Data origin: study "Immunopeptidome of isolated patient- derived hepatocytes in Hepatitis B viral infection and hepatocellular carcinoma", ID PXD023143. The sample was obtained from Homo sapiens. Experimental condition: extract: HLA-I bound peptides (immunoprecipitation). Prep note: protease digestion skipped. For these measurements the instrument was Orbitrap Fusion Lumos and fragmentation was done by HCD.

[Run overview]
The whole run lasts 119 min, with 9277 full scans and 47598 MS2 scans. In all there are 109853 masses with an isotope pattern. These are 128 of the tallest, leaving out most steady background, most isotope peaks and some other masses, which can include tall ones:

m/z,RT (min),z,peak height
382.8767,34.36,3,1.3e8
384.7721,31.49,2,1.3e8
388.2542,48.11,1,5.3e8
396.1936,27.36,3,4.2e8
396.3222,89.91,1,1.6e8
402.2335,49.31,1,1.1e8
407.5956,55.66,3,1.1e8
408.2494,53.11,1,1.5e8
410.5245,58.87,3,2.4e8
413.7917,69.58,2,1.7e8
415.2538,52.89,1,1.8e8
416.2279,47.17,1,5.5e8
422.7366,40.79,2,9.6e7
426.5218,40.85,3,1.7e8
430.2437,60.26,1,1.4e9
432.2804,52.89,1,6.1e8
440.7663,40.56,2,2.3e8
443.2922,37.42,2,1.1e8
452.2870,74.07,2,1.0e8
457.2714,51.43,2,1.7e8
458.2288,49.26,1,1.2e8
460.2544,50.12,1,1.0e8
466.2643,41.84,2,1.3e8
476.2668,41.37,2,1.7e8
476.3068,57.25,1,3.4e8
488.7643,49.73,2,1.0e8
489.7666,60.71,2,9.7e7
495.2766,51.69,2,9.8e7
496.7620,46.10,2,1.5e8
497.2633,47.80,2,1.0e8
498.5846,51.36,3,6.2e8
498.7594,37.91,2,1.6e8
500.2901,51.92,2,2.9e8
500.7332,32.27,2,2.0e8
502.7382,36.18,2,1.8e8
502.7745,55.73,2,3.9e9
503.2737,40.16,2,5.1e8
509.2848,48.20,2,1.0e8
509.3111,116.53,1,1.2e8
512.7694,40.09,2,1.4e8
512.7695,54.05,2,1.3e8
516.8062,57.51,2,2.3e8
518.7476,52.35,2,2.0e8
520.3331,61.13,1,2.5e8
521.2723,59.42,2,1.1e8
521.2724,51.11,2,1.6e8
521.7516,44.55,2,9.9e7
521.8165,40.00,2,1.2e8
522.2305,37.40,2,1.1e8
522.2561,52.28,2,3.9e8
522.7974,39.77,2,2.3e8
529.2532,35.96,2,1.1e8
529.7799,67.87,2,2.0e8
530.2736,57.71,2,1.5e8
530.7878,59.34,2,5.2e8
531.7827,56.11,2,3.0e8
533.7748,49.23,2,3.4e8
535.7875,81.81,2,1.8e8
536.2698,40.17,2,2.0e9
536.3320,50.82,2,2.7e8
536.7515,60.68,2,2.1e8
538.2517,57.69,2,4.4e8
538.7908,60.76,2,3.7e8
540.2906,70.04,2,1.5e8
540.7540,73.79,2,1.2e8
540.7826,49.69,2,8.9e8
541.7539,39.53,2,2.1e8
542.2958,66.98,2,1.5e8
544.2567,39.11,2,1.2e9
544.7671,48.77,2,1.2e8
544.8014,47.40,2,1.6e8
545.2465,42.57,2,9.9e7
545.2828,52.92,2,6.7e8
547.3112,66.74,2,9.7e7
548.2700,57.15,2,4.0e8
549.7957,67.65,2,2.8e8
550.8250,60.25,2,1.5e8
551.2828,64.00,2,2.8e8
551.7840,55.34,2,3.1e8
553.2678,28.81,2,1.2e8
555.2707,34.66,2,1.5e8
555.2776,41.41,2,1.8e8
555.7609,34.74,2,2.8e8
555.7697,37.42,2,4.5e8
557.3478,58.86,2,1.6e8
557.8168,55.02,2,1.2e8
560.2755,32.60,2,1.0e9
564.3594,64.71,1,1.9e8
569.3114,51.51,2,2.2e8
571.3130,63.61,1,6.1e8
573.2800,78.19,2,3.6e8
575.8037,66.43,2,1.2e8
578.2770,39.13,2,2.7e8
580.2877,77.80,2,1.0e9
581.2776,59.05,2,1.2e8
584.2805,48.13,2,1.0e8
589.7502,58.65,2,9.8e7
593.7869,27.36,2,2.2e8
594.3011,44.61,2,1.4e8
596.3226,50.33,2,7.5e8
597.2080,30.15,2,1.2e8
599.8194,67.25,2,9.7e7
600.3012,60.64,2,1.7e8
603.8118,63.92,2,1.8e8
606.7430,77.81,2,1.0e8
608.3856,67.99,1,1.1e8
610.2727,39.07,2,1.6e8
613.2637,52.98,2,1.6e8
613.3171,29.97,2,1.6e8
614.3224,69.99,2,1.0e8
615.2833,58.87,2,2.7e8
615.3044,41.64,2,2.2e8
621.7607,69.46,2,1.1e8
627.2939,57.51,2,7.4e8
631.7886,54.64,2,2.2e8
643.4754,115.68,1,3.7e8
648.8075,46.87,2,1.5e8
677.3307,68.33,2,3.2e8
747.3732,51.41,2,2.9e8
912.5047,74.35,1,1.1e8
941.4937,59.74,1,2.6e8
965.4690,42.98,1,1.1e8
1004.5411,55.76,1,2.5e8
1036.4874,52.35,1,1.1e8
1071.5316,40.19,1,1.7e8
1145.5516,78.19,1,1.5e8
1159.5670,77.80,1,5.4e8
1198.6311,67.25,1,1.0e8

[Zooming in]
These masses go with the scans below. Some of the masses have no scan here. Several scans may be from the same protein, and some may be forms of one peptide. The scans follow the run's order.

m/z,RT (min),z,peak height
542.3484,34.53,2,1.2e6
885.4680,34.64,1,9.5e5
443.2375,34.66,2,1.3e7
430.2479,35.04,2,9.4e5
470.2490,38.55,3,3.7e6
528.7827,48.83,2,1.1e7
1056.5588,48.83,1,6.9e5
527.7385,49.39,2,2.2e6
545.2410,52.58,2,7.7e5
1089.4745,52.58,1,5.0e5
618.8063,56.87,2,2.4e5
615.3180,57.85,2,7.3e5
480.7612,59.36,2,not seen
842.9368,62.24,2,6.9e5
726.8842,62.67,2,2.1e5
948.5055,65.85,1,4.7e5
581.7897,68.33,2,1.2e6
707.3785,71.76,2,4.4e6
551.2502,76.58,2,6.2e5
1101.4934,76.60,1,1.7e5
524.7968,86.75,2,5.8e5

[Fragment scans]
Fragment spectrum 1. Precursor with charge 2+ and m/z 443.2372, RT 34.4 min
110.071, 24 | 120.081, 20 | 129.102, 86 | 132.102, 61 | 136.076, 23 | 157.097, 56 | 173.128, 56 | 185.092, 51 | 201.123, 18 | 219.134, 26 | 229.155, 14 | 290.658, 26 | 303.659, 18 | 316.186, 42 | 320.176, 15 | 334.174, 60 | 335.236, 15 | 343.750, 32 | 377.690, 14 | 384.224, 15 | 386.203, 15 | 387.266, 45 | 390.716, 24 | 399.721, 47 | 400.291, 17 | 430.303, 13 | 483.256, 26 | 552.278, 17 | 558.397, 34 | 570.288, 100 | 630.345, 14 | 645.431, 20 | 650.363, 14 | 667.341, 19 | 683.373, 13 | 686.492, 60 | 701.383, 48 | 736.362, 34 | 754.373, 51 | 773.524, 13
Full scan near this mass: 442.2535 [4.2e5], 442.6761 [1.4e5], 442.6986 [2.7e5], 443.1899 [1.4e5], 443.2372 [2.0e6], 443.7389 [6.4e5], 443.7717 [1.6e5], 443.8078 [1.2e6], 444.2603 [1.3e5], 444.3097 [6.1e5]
Peaks accounted for:
132.102: y1 +L
219.134: y2 +S
316.186: y3 +P
630.345: y6 +KGE
701.383: y7 +A
399.721: y8^2 +P
185.092: b2 +SP
384.224: b4 +AK
570.288: b6 +GE
667.341: b7 +P
334.174: b7^2
754.373: b8 +S
377.690: b8^2
201.123: y2-H2O
683.373: y7-H2O
390.716: y8-H2O^2
552.278: b6-H2O
736.362: b8-H2O
157.097: a2
386.203: internal AKGE
483.256: internal PAKGE
Candidate: SPAKGEPSL
Confidence in the match: 0.99
From: Tyrosine-protein phosphatase non-receptor type 1 (PTPN1, P18031)

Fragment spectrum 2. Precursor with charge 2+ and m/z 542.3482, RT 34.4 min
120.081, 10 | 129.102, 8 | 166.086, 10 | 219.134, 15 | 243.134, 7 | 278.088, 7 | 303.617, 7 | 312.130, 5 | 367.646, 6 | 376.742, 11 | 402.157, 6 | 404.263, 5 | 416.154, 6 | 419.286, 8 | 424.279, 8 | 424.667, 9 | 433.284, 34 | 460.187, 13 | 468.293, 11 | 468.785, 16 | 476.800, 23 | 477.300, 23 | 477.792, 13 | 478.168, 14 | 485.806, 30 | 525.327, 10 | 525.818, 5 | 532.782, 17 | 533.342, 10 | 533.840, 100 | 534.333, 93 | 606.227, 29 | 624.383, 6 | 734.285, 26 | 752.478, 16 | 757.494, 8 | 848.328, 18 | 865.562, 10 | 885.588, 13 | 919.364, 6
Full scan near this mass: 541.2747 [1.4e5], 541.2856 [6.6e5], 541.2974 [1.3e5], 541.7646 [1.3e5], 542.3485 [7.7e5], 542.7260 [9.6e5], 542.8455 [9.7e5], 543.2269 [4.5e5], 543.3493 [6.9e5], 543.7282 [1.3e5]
Peaks accounted for:
219.134: y2 +SI
485.806: y8^2
624.383: b5
752.478: b6 +K
376.742: b6^2
865.562: b7 +I
433.284: b7^2
476.800: b8^2 +S
424.279: b7-H2O^2
533.342: precursor-H2O^2
533.840: precursor-NH3^2
477.300: b8^2+i
Candidate: IPREKKISI
Confidence in the match: 0.98
From: SPATS2-like protein (SPATS2L, Q9NUQ6)

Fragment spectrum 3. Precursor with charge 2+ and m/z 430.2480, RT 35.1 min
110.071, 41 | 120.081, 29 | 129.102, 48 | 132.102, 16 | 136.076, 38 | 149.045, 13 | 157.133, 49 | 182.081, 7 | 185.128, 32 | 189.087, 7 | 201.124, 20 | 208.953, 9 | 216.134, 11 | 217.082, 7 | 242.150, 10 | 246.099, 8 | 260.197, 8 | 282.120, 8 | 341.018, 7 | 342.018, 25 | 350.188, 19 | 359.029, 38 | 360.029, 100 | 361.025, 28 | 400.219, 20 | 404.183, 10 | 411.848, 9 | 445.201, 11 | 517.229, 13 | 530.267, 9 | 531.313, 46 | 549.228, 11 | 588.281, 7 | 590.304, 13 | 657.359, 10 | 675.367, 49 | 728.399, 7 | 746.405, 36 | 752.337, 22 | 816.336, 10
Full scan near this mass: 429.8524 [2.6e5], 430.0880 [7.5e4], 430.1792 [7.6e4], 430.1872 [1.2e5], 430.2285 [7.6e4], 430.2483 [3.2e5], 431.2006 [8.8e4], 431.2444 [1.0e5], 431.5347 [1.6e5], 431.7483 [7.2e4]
Peaks accounted for:
132.102: y1 +L
260.197: y2 +K
531.313: y5 +PSS
675.367: y7 +GS
746.405: y8 +A
185.128: b2 +LA
242.150: b3 +G
728.399: b8
657.359: y7-H2O
157.133: a2
400.219: internal PSSK
Candidate: LAGSPSSKL
Confidence in the match: 0.99
From: Peroxisomal bifunctional enzyme (EHHADH, Q08426)

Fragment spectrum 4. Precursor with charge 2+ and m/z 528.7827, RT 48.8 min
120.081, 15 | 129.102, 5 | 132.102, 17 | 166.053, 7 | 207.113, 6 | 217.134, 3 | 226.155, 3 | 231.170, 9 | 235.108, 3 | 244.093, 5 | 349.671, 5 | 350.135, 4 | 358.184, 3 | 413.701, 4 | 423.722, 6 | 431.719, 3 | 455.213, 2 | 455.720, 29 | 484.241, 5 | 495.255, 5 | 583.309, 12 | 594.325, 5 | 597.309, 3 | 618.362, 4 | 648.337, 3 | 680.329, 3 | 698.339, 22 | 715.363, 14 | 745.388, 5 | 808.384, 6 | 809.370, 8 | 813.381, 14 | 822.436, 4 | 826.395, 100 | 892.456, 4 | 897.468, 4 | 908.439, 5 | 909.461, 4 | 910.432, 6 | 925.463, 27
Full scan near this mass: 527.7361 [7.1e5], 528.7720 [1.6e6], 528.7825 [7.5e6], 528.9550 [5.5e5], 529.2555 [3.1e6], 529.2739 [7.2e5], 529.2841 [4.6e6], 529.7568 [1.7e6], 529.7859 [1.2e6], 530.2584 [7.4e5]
Peaks accounted for:
132.102: y1 +L
231.170: y2 +V
226.155: b2 +KP
484.241: b4 +EE
583.309: b5 +V
698.339: b6 +D
349.671: b6^2
826.395: b7 +Q
413.701: b7^2
925.463: b8 +V
680.329: b6-H2O
808.384: b7-H2O
809.370: b7-NH3
908.439: b8-NH3
897.468: a8
244.093: internal DQ
455.213: internal PEEV
Candidate: KPEEVDQVL
Confidence in the match: 0.99
From: Peroxisomal bifunctional enzyme (EHHADH, Q08426)
Likely interfering peptide: FSDIVKQGY (2+, m/z 528.77): b2 235.108, b3 350.135, y4 495.255, y5 594.325, y7 822.436

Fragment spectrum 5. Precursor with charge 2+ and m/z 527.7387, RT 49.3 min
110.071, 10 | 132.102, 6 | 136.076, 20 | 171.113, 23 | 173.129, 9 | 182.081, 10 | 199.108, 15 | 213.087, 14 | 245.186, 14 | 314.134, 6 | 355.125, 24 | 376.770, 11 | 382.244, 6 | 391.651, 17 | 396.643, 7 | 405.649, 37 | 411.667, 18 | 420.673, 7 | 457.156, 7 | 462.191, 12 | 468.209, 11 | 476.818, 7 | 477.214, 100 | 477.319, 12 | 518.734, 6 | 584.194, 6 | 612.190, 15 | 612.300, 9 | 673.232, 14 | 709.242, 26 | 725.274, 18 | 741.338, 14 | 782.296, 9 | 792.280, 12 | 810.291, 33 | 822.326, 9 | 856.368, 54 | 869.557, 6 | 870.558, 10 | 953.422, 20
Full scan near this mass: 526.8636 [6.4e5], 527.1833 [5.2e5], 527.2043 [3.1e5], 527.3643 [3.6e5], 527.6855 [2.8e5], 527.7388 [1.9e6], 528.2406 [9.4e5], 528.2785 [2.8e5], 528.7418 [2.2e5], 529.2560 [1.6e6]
Peaks accounted for:
132.102: y1 +L
245.186: y2 +L
382.244: y3 +H
612.300: y5 +DD
741.338: y6 +E
856.368: y7 +D
953.422: y8 +P
477.214: y8^2
199.108: b2 +TP
314.134: b3 +D
673.232: b6 +EDD
810.291: b7 +H
405.649: b7^2
462.191: b8^2 +L
468.209: y8-H2O^2
792.280: b7-H2O
396.643: b7-H2O^2
171.113: a2
782.296: a7
518.734: precursor-H2O^2
213.087: internal PD
457.156: internal PDED
709.242: internal PDEDDH
110.071: Imm-H
Candidate: TPDEDDHLL
Confidence in the match: 0.99
From: B-cell lymphoma/leukemia 11B (BCL11B, Q9C0K0)

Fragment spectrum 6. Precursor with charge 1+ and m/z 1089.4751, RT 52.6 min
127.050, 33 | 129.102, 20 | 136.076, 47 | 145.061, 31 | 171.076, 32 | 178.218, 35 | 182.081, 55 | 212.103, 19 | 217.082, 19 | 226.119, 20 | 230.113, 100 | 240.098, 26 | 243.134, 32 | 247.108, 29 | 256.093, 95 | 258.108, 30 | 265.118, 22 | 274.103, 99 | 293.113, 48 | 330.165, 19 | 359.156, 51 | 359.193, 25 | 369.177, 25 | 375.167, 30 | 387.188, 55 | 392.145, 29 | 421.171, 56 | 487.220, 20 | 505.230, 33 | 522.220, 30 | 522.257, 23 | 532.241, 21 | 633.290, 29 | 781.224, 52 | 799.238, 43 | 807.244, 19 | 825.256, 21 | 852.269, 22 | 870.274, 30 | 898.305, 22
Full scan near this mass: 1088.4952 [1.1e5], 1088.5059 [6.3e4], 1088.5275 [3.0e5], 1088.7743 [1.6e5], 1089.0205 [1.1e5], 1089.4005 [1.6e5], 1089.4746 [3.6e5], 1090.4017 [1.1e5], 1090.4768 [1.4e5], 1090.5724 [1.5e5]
Peaks accounted for:
182.081: y1 +Y
145.061: b2 +GS
274.103: b3 +E
387.188: b4 +L
293.113: y2-H2O
421.171: y3-H2O
522.220: y4-H2O
369.177: b4-H2O
532.241: b5-H2O
633.290: b6-H2O
359.193: a4
330.165: internal SEL
359.156: internal TQE
136.076: Imm-Y
Candidate: GSELYTQEY
Confidence in the match: 0.99
From: RNA-binding protein 33 (RBM33, Q96EV2)

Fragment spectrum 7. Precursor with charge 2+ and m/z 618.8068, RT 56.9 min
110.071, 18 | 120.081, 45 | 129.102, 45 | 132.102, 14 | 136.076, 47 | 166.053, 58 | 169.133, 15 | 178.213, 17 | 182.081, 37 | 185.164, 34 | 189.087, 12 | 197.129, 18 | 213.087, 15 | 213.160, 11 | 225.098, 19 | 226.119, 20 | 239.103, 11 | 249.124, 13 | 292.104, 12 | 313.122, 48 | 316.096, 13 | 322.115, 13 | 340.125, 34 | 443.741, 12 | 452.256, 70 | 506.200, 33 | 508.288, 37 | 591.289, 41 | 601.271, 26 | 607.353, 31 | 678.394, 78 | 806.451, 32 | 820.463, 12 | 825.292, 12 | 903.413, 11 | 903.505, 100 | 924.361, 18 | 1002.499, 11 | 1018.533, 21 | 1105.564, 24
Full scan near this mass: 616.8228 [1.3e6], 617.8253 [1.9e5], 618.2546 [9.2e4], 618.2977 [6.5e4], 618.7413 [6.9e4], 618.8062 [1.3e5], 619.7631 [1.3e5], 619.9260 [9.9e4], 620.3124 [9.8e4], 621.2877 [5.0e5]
Peaks accounted for:
239.103: y2 +YG
508.288: y4 +LR
607.353: y5 +V
678.394: y6 +A
806.451: y7 +Q
903.505: y8 +P
452.256: y8^2
1018.533: y9 +D
1105.564: y10 +S
443.741: y8-NH3^2
316.096: b3-H2O
185.164: internal VL-CO
213.087: internal DP
213.160: internal VL
226.119: internal PQ
136.076: Imm-Y
Candidate: MSDPQAVLRYG
Confidence in the match: 0.99
From: Pigment epithelium-derived factor (SERPINF1, Q95121, Bos taurus), a common contaminant

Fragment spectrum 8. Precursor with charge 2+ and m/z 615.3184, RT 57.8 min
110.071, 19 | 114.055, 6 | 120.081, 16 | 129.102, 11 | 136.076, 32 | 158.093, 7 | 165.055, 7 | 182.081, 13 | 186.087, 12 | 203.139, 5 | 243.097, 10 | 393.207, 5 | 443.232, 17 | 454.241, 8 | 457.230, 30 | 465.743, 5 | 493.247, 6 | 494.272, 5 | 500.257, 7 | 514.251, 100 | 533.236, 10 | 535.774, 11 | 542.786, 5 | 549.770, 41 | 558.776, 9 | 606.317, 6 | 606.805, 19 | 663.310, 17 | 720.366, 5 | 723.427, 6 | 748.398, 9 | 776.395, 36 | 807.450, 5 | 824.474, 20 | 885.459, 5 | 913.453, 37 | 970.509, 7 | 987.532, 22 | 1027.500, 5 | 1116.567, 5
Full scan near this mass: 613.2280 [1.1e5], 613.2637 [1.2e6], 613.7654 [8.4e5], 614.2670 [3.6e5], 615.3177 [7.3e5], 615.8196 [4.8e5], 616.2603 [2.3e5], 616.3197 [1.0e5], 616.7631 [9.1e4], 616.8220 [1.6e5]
Peaks accounted for:
203.139: y2 +AL
454.241: y4 +HN
723.427: y6 +RL
824.474: y7 +T
987.532: y8 +Y
494.272: y8^2
114.055: b1 +[Acetyl]-A
243.097: b2 +E
663.310: b5 +YTR
776.395: b6 +L
913.453: b7 +H
457.230: b7^2
1027.500: b8 +N
514.251: b8^2
549.770: b9^2 +A
807.450: y7-NH3
970.509: y8-NH3
748.398: a6
885.459: a7
606.317: precursor-H2O^2
606.805: precursor-NH3^2
158.093: internal NA-CO
186.087: internal NA
110.071: Imm-H
136.076: Imm-Y
Candidate: [Acetyl]-AEYTRLHNAL
Confidence in the match: 0.99
From: Peroxisomal bifunctional enzyme (EHHADH, Q08426)

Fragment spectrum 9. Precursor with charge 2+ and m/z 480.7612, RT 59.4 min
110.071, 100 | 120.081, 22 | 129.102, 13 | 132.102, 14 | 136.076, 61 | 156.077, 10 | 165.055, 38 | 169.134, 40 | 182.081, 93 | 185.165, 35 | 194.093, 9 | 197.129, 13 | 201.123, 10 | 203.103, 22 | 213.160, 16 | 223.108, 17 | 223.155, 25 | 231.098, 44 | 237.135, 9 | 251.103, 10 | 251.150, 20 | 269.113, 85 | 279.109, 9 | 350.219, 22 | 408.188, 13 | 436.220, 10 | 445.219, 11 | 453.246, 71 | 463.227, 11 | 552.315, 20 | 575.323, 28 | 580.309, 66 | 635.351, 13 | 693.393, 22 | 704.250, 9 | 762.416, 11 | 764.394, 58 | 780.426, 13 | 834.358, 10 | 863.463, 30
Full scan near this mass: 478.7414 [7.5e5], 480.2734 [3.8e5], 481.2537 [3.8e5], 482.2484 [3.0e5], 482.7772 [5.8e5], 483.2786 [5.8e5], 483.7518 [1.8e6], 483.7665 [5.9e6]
Peaks accounted for:
635.351: y5
764.394: y6 +E
863.463: y7 +V
197.129: b2 +PV
169.134: a2
120.081: Imm-F
Candidate: PVEEAIRF
Confidence in the match: 0.90
From: Peroxisomal bifunctional enzyme (EHHADH, Q08426)

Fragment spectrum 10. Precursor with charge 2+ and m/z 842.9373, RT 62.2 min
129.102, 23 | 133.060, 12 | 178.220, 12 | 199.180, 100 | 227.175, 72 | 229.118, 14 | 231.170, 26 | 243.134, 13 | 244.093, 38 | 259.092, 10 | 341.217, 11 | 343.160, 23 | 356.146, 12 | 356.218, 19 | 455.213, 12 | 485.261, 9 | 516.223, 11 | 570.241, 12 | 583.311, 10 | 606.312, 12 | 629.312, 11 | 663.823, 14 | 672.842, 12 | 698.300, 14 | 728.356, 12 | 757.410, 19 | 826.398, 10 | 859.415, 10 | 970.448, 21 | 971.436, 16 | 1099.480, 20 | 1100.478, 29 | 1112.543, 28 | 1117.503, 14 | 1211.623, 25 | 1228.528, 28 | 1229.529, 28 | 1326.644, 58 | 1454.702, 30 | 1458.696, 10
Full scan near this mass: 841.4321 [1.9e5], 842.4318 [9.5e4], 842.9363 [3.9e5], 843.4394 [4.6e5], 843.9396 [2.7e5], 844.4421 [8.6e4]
Relative to scan 4, the neutral mass is about 628.31 Da heavier. The peaks in common include that scan's y2. Moved by the same mass, divided by the ion's charge: that scan's b4 to 1112.543 (b10 here), b5 to 1211.623 (b11 here), b6 to 1326.644 (b12 here), b6^2 to 663.823 (b12^2 here), b7 to 1454.702 (b13 here).
Peaks accounted for:
231.170: y2 +VL
1458.696: y13
227.175: b2 +LL
356.218: b3 +E
485.261: b4 +E
629.312: b6 +GS
757.410: b7 +K
1112.543: b10 +PEE
1211.623: b11 +V
606.312: b11^2
1326.644: b12 +D
663.823: b12^2
1454.702: b13 +Q
341.217: y3-H2O
199.180: a2
229.118: internal EV
243.134: internal LE
244.093: internal DQ
259.092: internal EE
343.160: internal VDQ
356.146: internal PEE
455.213: internal PEEV
570.241: internal PEEVD
698.300: internal PEEVDQ
Candidate: LLEEGSKPEEVDQVL
Confidence in the match: 0.99
From: Peroxisomal bifunctional enzyme (EHHADH, Q08426)

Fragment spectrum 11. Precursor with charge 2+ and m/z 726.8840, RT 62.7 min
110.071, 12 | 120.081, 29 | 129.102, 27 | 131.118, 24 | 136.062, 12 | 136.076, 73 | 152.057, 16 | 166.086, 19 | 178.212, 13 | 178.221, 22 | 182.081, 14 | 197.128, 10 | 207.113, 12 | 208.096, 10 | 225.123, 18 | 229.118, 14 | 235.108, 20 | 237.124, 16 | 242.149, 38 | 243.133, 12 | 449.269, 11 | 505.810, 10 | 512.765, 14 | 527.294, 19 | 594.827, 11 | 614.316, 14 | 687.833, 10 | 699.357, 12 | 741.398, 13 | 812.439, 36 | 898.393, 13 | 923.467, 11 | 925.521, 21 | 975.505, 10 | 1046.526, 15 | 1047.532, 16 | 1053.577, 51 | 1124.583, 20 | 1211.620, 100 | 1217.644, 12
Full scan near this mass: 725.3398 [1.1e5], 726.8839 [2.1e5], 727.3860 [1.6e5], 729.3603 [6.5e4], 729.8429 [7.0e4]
Peaks accounted for:
166.086: y1 +F
237.124: y2 +A
1124.583: y10
1211.620: y11 +S
242.149: b2 +LQ
741.398: b7
812.439: b8 +A
925.521: b9 +L
1053.577: b10 +Q
527.294: b10^2
225.123: b2-NH3
207.113: internal YA-CO
235.108: internal YA
120.081: Imm-F
136.076: Imm-Y
Candidate: LQSGQARALQYAF
Confidence in the match: 0.99
From: Peroxisomal bifunctional enzyme (EHHADH, Q08426)

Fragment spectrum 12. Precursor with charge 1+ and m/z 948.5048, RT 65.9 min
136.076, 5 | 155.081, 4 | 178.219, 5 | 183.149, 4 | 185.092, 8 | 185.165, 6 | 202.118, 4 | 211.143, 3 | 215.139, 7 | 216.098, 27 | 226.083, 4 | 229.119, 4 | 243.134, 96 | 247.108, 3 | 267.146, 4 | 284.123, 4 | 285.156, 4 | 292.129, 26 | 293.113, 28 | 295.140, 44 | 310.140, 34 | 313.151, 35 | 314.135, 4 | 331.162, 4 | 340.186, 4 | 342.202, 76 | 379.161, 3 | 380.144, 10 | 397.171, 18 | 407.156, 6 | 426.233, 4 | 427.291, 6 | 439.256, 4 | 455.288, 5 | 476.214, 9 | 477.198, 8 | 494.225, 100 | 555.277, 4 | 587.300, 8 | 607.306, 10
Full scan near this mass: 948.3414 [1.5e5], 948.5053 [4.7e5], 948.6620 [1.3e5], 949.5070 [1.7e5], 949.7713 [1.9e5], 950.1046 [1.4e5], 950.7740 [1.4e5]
Peaks accounted for:
310.140: y2 +QY
397.171: y3 +S
494.225: y4 +P
607.306: y5 +I
243.134: b2 +LE
342.202: b3 +V
455.288: b4 +I
292.129: y2-H2O
379.161: y3-H2O
476.214: y4-H2O
477.198: y4-NH3
215.139: a2
427.291: a4
183.149: internal IP-CO
185.092: internal PS
211.143: internal IP
216.098: internal SQ
229.119: internal EV
295.140: internal PSQ-H2O
313.151: internal PSQ
426.233: internal IPSQ
439.256: internal EVIP
136.076: Imm-Y
Candidate: LEVIPSQY
Confidence in the match: 0.95
From: Peroxisomal bifunctional enzyme (EHHADH, Q08426)

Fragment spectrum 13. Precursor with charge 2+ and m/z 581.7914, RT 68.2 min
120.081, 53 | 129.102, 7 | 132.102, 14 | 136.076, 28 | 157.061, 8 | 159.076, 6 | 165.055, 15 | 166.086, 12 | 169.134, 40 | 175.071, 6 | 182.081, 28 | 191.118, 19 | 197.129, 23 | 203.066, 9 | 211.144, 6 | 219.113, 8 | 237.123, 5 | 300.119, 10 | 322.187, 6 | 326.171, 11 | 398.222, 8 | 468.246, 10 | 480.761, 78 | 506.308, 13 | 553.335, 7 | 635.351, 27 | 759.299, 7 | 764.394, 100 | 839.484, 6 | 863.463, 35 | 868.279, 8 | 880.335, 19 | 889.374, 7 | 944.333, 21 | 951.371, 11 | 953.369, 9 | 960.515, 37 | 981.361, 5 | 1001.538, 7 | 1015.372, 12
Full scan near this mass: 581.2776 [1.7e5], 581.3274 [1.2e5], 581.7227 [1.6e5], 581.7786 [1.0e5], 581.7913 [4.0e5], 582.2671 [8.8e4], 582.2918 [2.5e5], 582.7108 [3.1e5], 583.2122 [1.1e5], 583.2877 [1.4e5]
Compared with scan 9, this peptide measures about 202.06 Da heavier. Recurring here: that scan's y5, y6 and y7.
Peaks accounted for:
166.086: y1 +F
322.187: y2 +R
506.308: y4 +AI
635.351: y5 +E
764.394: y6 +E
863.463: y7 +V
960.515: y8 +P
480.761: y8^2
203.066: b2 +SD
300.119: b3 +P
175.071: a2
169.134: internal PV-CO
197.129: internal PV
326.171: internal PVE
120.081: Imm-F
Candidate: SDPVEEAIRF
Confidence in the match: 0.99
From: Peroxisomal bifunctional enzyme (EHHADH, Q08426)

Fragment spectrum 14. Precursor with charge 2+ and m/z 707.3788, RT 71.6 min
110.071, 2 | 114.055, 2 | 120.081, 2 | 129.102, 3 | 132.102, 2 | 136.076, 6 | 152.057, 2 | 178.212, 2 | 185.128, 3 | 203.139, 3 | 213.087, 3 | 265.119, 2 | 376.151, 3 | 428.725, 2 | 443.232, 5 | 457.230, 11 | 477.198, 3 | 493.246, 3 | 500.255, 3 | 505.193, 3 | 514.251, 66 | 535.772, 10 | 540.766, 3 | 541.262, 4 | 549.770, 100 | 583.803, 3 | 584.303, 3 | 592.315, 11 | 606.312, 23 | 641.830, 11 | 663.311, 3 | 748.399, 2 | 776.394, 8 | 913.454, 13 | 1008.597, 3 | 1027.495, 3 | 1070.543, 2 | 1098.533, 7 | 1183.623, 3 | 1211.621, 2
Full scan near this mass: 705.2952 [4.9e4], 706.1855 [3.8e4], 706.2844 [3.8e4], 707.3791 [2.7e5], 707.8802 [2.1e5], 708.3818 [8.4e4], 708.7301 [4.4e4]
Compared with scan 8, this peptide measures about 184.12 Da heavier. Recurring here: that scan's b5, b6, b7, b7^2, b8, b8^2, b9^2 and y2. Moved by the same mass: scan 8's y7 to 1008.597 (y9 here).
Peaks accounted for:
132.102: y1 +L
203.139: y2 +A
1008.597: y9
114.055: b1 +[Acetyl]-A
663.311: b5
776.394: b6 +L
913.454: b7 +H
457.230: b7^2
1027.495: b8 +N
514.251: b8^2
1098.533: b9 +A
549.770: b9^2
1211.621: b10 +L
606.312: b10^2
641.830: b11^2 +A
185.128: y2-H2O
540.766: b9-H2O^2
541.262: b9-NH3^2
748.399: a6
1070.543: a9
1183.623: a10
265.119: internal YT
110.071: Imm-H
136.076: Imm-Y
Candidate: [Acetyl]-AEYTRLHNALAL
Confidence in the match: 0.99
From: Peroxisomal bifunctional enzyme (EHHADH, Q08426)

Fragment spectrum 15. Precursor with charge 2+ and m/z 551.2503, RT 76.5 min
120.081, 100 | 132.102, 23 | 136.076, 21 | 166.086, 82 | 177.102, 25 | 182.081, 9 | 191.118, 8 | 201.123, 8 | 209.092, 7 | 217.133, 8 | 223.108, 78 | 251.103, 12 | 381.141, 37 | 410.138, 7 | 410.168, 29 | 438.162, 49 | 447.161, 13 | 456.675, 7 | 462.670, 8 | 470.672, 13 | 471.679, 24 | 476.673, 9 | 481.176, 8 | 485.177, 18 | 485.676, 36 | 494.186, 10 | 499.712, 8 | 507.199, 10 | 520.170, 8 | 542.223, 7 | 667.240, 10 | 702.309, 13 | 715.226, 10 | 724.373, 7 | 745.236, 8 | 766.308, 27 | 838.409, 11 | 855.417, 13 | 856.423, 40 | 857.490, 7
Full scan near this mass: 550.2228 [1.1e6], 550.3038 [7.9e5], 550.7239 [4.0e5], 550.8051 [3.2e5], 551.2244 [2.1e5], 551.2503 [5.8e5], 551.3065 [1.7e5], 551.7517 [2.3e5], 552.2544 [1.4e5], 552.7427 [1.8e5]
Peaks accounted for:
166.086: y1 +F
223.108: y2 +G
766.308: b7
702.309: b7-CH4SO
410.138: internal FDM[Oxidation]
481.176: internal FDM[Oxidation]A
120.081: Imm-F
Candidate: VFDM[Oxidation]AGEIGF
Confidence in the match: 0.90
From: Antizyme inhibitor 1 (AZIN1, O14977)

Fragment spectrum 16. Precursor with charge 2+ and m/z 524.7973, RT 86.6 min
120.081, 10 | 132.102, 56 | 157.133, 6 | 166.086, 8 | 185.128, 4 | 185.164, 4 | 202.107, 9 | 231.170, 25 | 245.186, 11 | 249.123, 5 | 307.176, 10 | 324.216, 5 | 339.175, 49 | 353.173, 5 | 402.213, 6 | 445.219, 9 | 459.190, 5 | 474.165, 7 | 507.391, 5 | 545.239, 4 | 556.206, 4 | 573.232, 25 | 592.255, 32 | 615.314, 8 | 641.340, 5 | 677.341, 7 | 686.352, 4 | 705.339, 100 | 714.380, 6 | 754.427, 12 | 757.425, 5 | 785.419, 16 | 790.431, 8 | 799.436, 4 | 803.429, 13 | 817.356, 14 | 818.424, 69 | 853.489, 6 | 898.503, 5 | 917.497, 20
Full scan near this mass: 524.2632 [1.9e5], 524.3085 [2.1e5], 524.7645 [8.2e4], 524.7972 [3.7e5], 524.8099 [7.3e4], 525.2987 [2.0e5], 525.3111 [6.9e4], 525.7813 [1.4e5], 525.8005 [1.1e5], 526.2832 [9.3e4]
Peaks accounted for:
132.102: y1 +L
231.170: y2 +V
445.219: b4
592.255: b5 +M[Oxidation]
705.339: b6 +I
353.173: b6^2
818.424: b7 +L
917.497: b8 +V
641.340: b6-CH4SO
754.427: b7-CH4SO
853.489: b8-CH4SO
677.341: a6
790.431: a7
Candidate: [Gln->pyro-Glu]-QPVHM[Oxidation]ILVL
Confidence in the match: 0.99
From: Coatomer subunit alpha (COPA, P53621)

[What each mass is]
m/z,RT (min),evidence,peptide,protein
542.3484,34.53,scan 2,IPREKKISI,SPATS2L
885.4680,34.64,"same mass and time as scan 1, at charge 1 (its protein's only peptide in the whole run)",SPAKGEPSL,PTPN1 (rests on one peptide)
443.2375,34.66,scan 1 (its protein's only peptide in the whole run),SPAKGEPSL,PTPN1 (rests on one peptide)
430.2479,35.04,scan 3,LAGSPSSKL,EHHADH
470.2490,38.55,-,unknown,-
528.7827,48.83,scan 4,KPEEVDQVL,EHHADH
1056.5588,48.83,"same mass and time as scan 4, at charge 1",KPEEVDQVL,EHHADH
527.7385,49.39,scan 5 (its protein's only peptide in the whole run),TPDEDDHLL,BCL11B (rests on one peptide)
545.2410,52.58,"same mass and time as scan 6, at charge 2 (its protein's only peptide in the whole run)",GSELYTQEY,RBM33 (rests on one peptide)
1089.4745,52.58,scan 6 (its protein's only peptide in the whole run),GSELYTQEY,RBM33 (rests on one peptide)
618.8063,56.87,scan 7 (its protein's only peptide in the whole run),MSDPQAVLRYG,"SERPINF1 of Bos taurus, a contaminant (rests on one peptide)"
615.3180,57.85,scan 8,[Acetyl]-AEYTRLHNAL,EHHADH
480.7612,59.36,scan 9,PVEEAIRF,EHHADH
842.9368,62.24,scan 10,LLEEGSKPEEVDQVL,EHHADH
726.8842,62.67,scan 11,LQSGQARALQYAF,EHHADH
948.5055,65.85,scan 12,LEVIPSQY,EHHADH
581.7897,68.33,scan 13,SDPVEEAIRF,EHHADH
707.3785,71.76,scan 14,[Acetyl]-AEYTRLHNALAL,EHHADH
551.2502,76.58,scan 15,VFDM[Oxidation]AGEIGF,AZIN1
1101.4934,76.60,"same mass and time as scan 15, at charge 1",VFDM[Oxidation]AGEIGF,AZIN1
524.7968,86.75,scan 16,[Gln->pyro-Glu]-QPVHM[Oxidation]ILVL,COPA

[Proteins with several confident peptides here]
- Scans 3, 4, 8, 9, 10, 11, 12, 13 and 14: 9 peptides of Peroxisomal bifunctional enzyme (EHHADH, Q08426). These scans cover residues 2-13, 175-184, 260-272, 443-450, 495-509 and 715-723 of its 723 residues.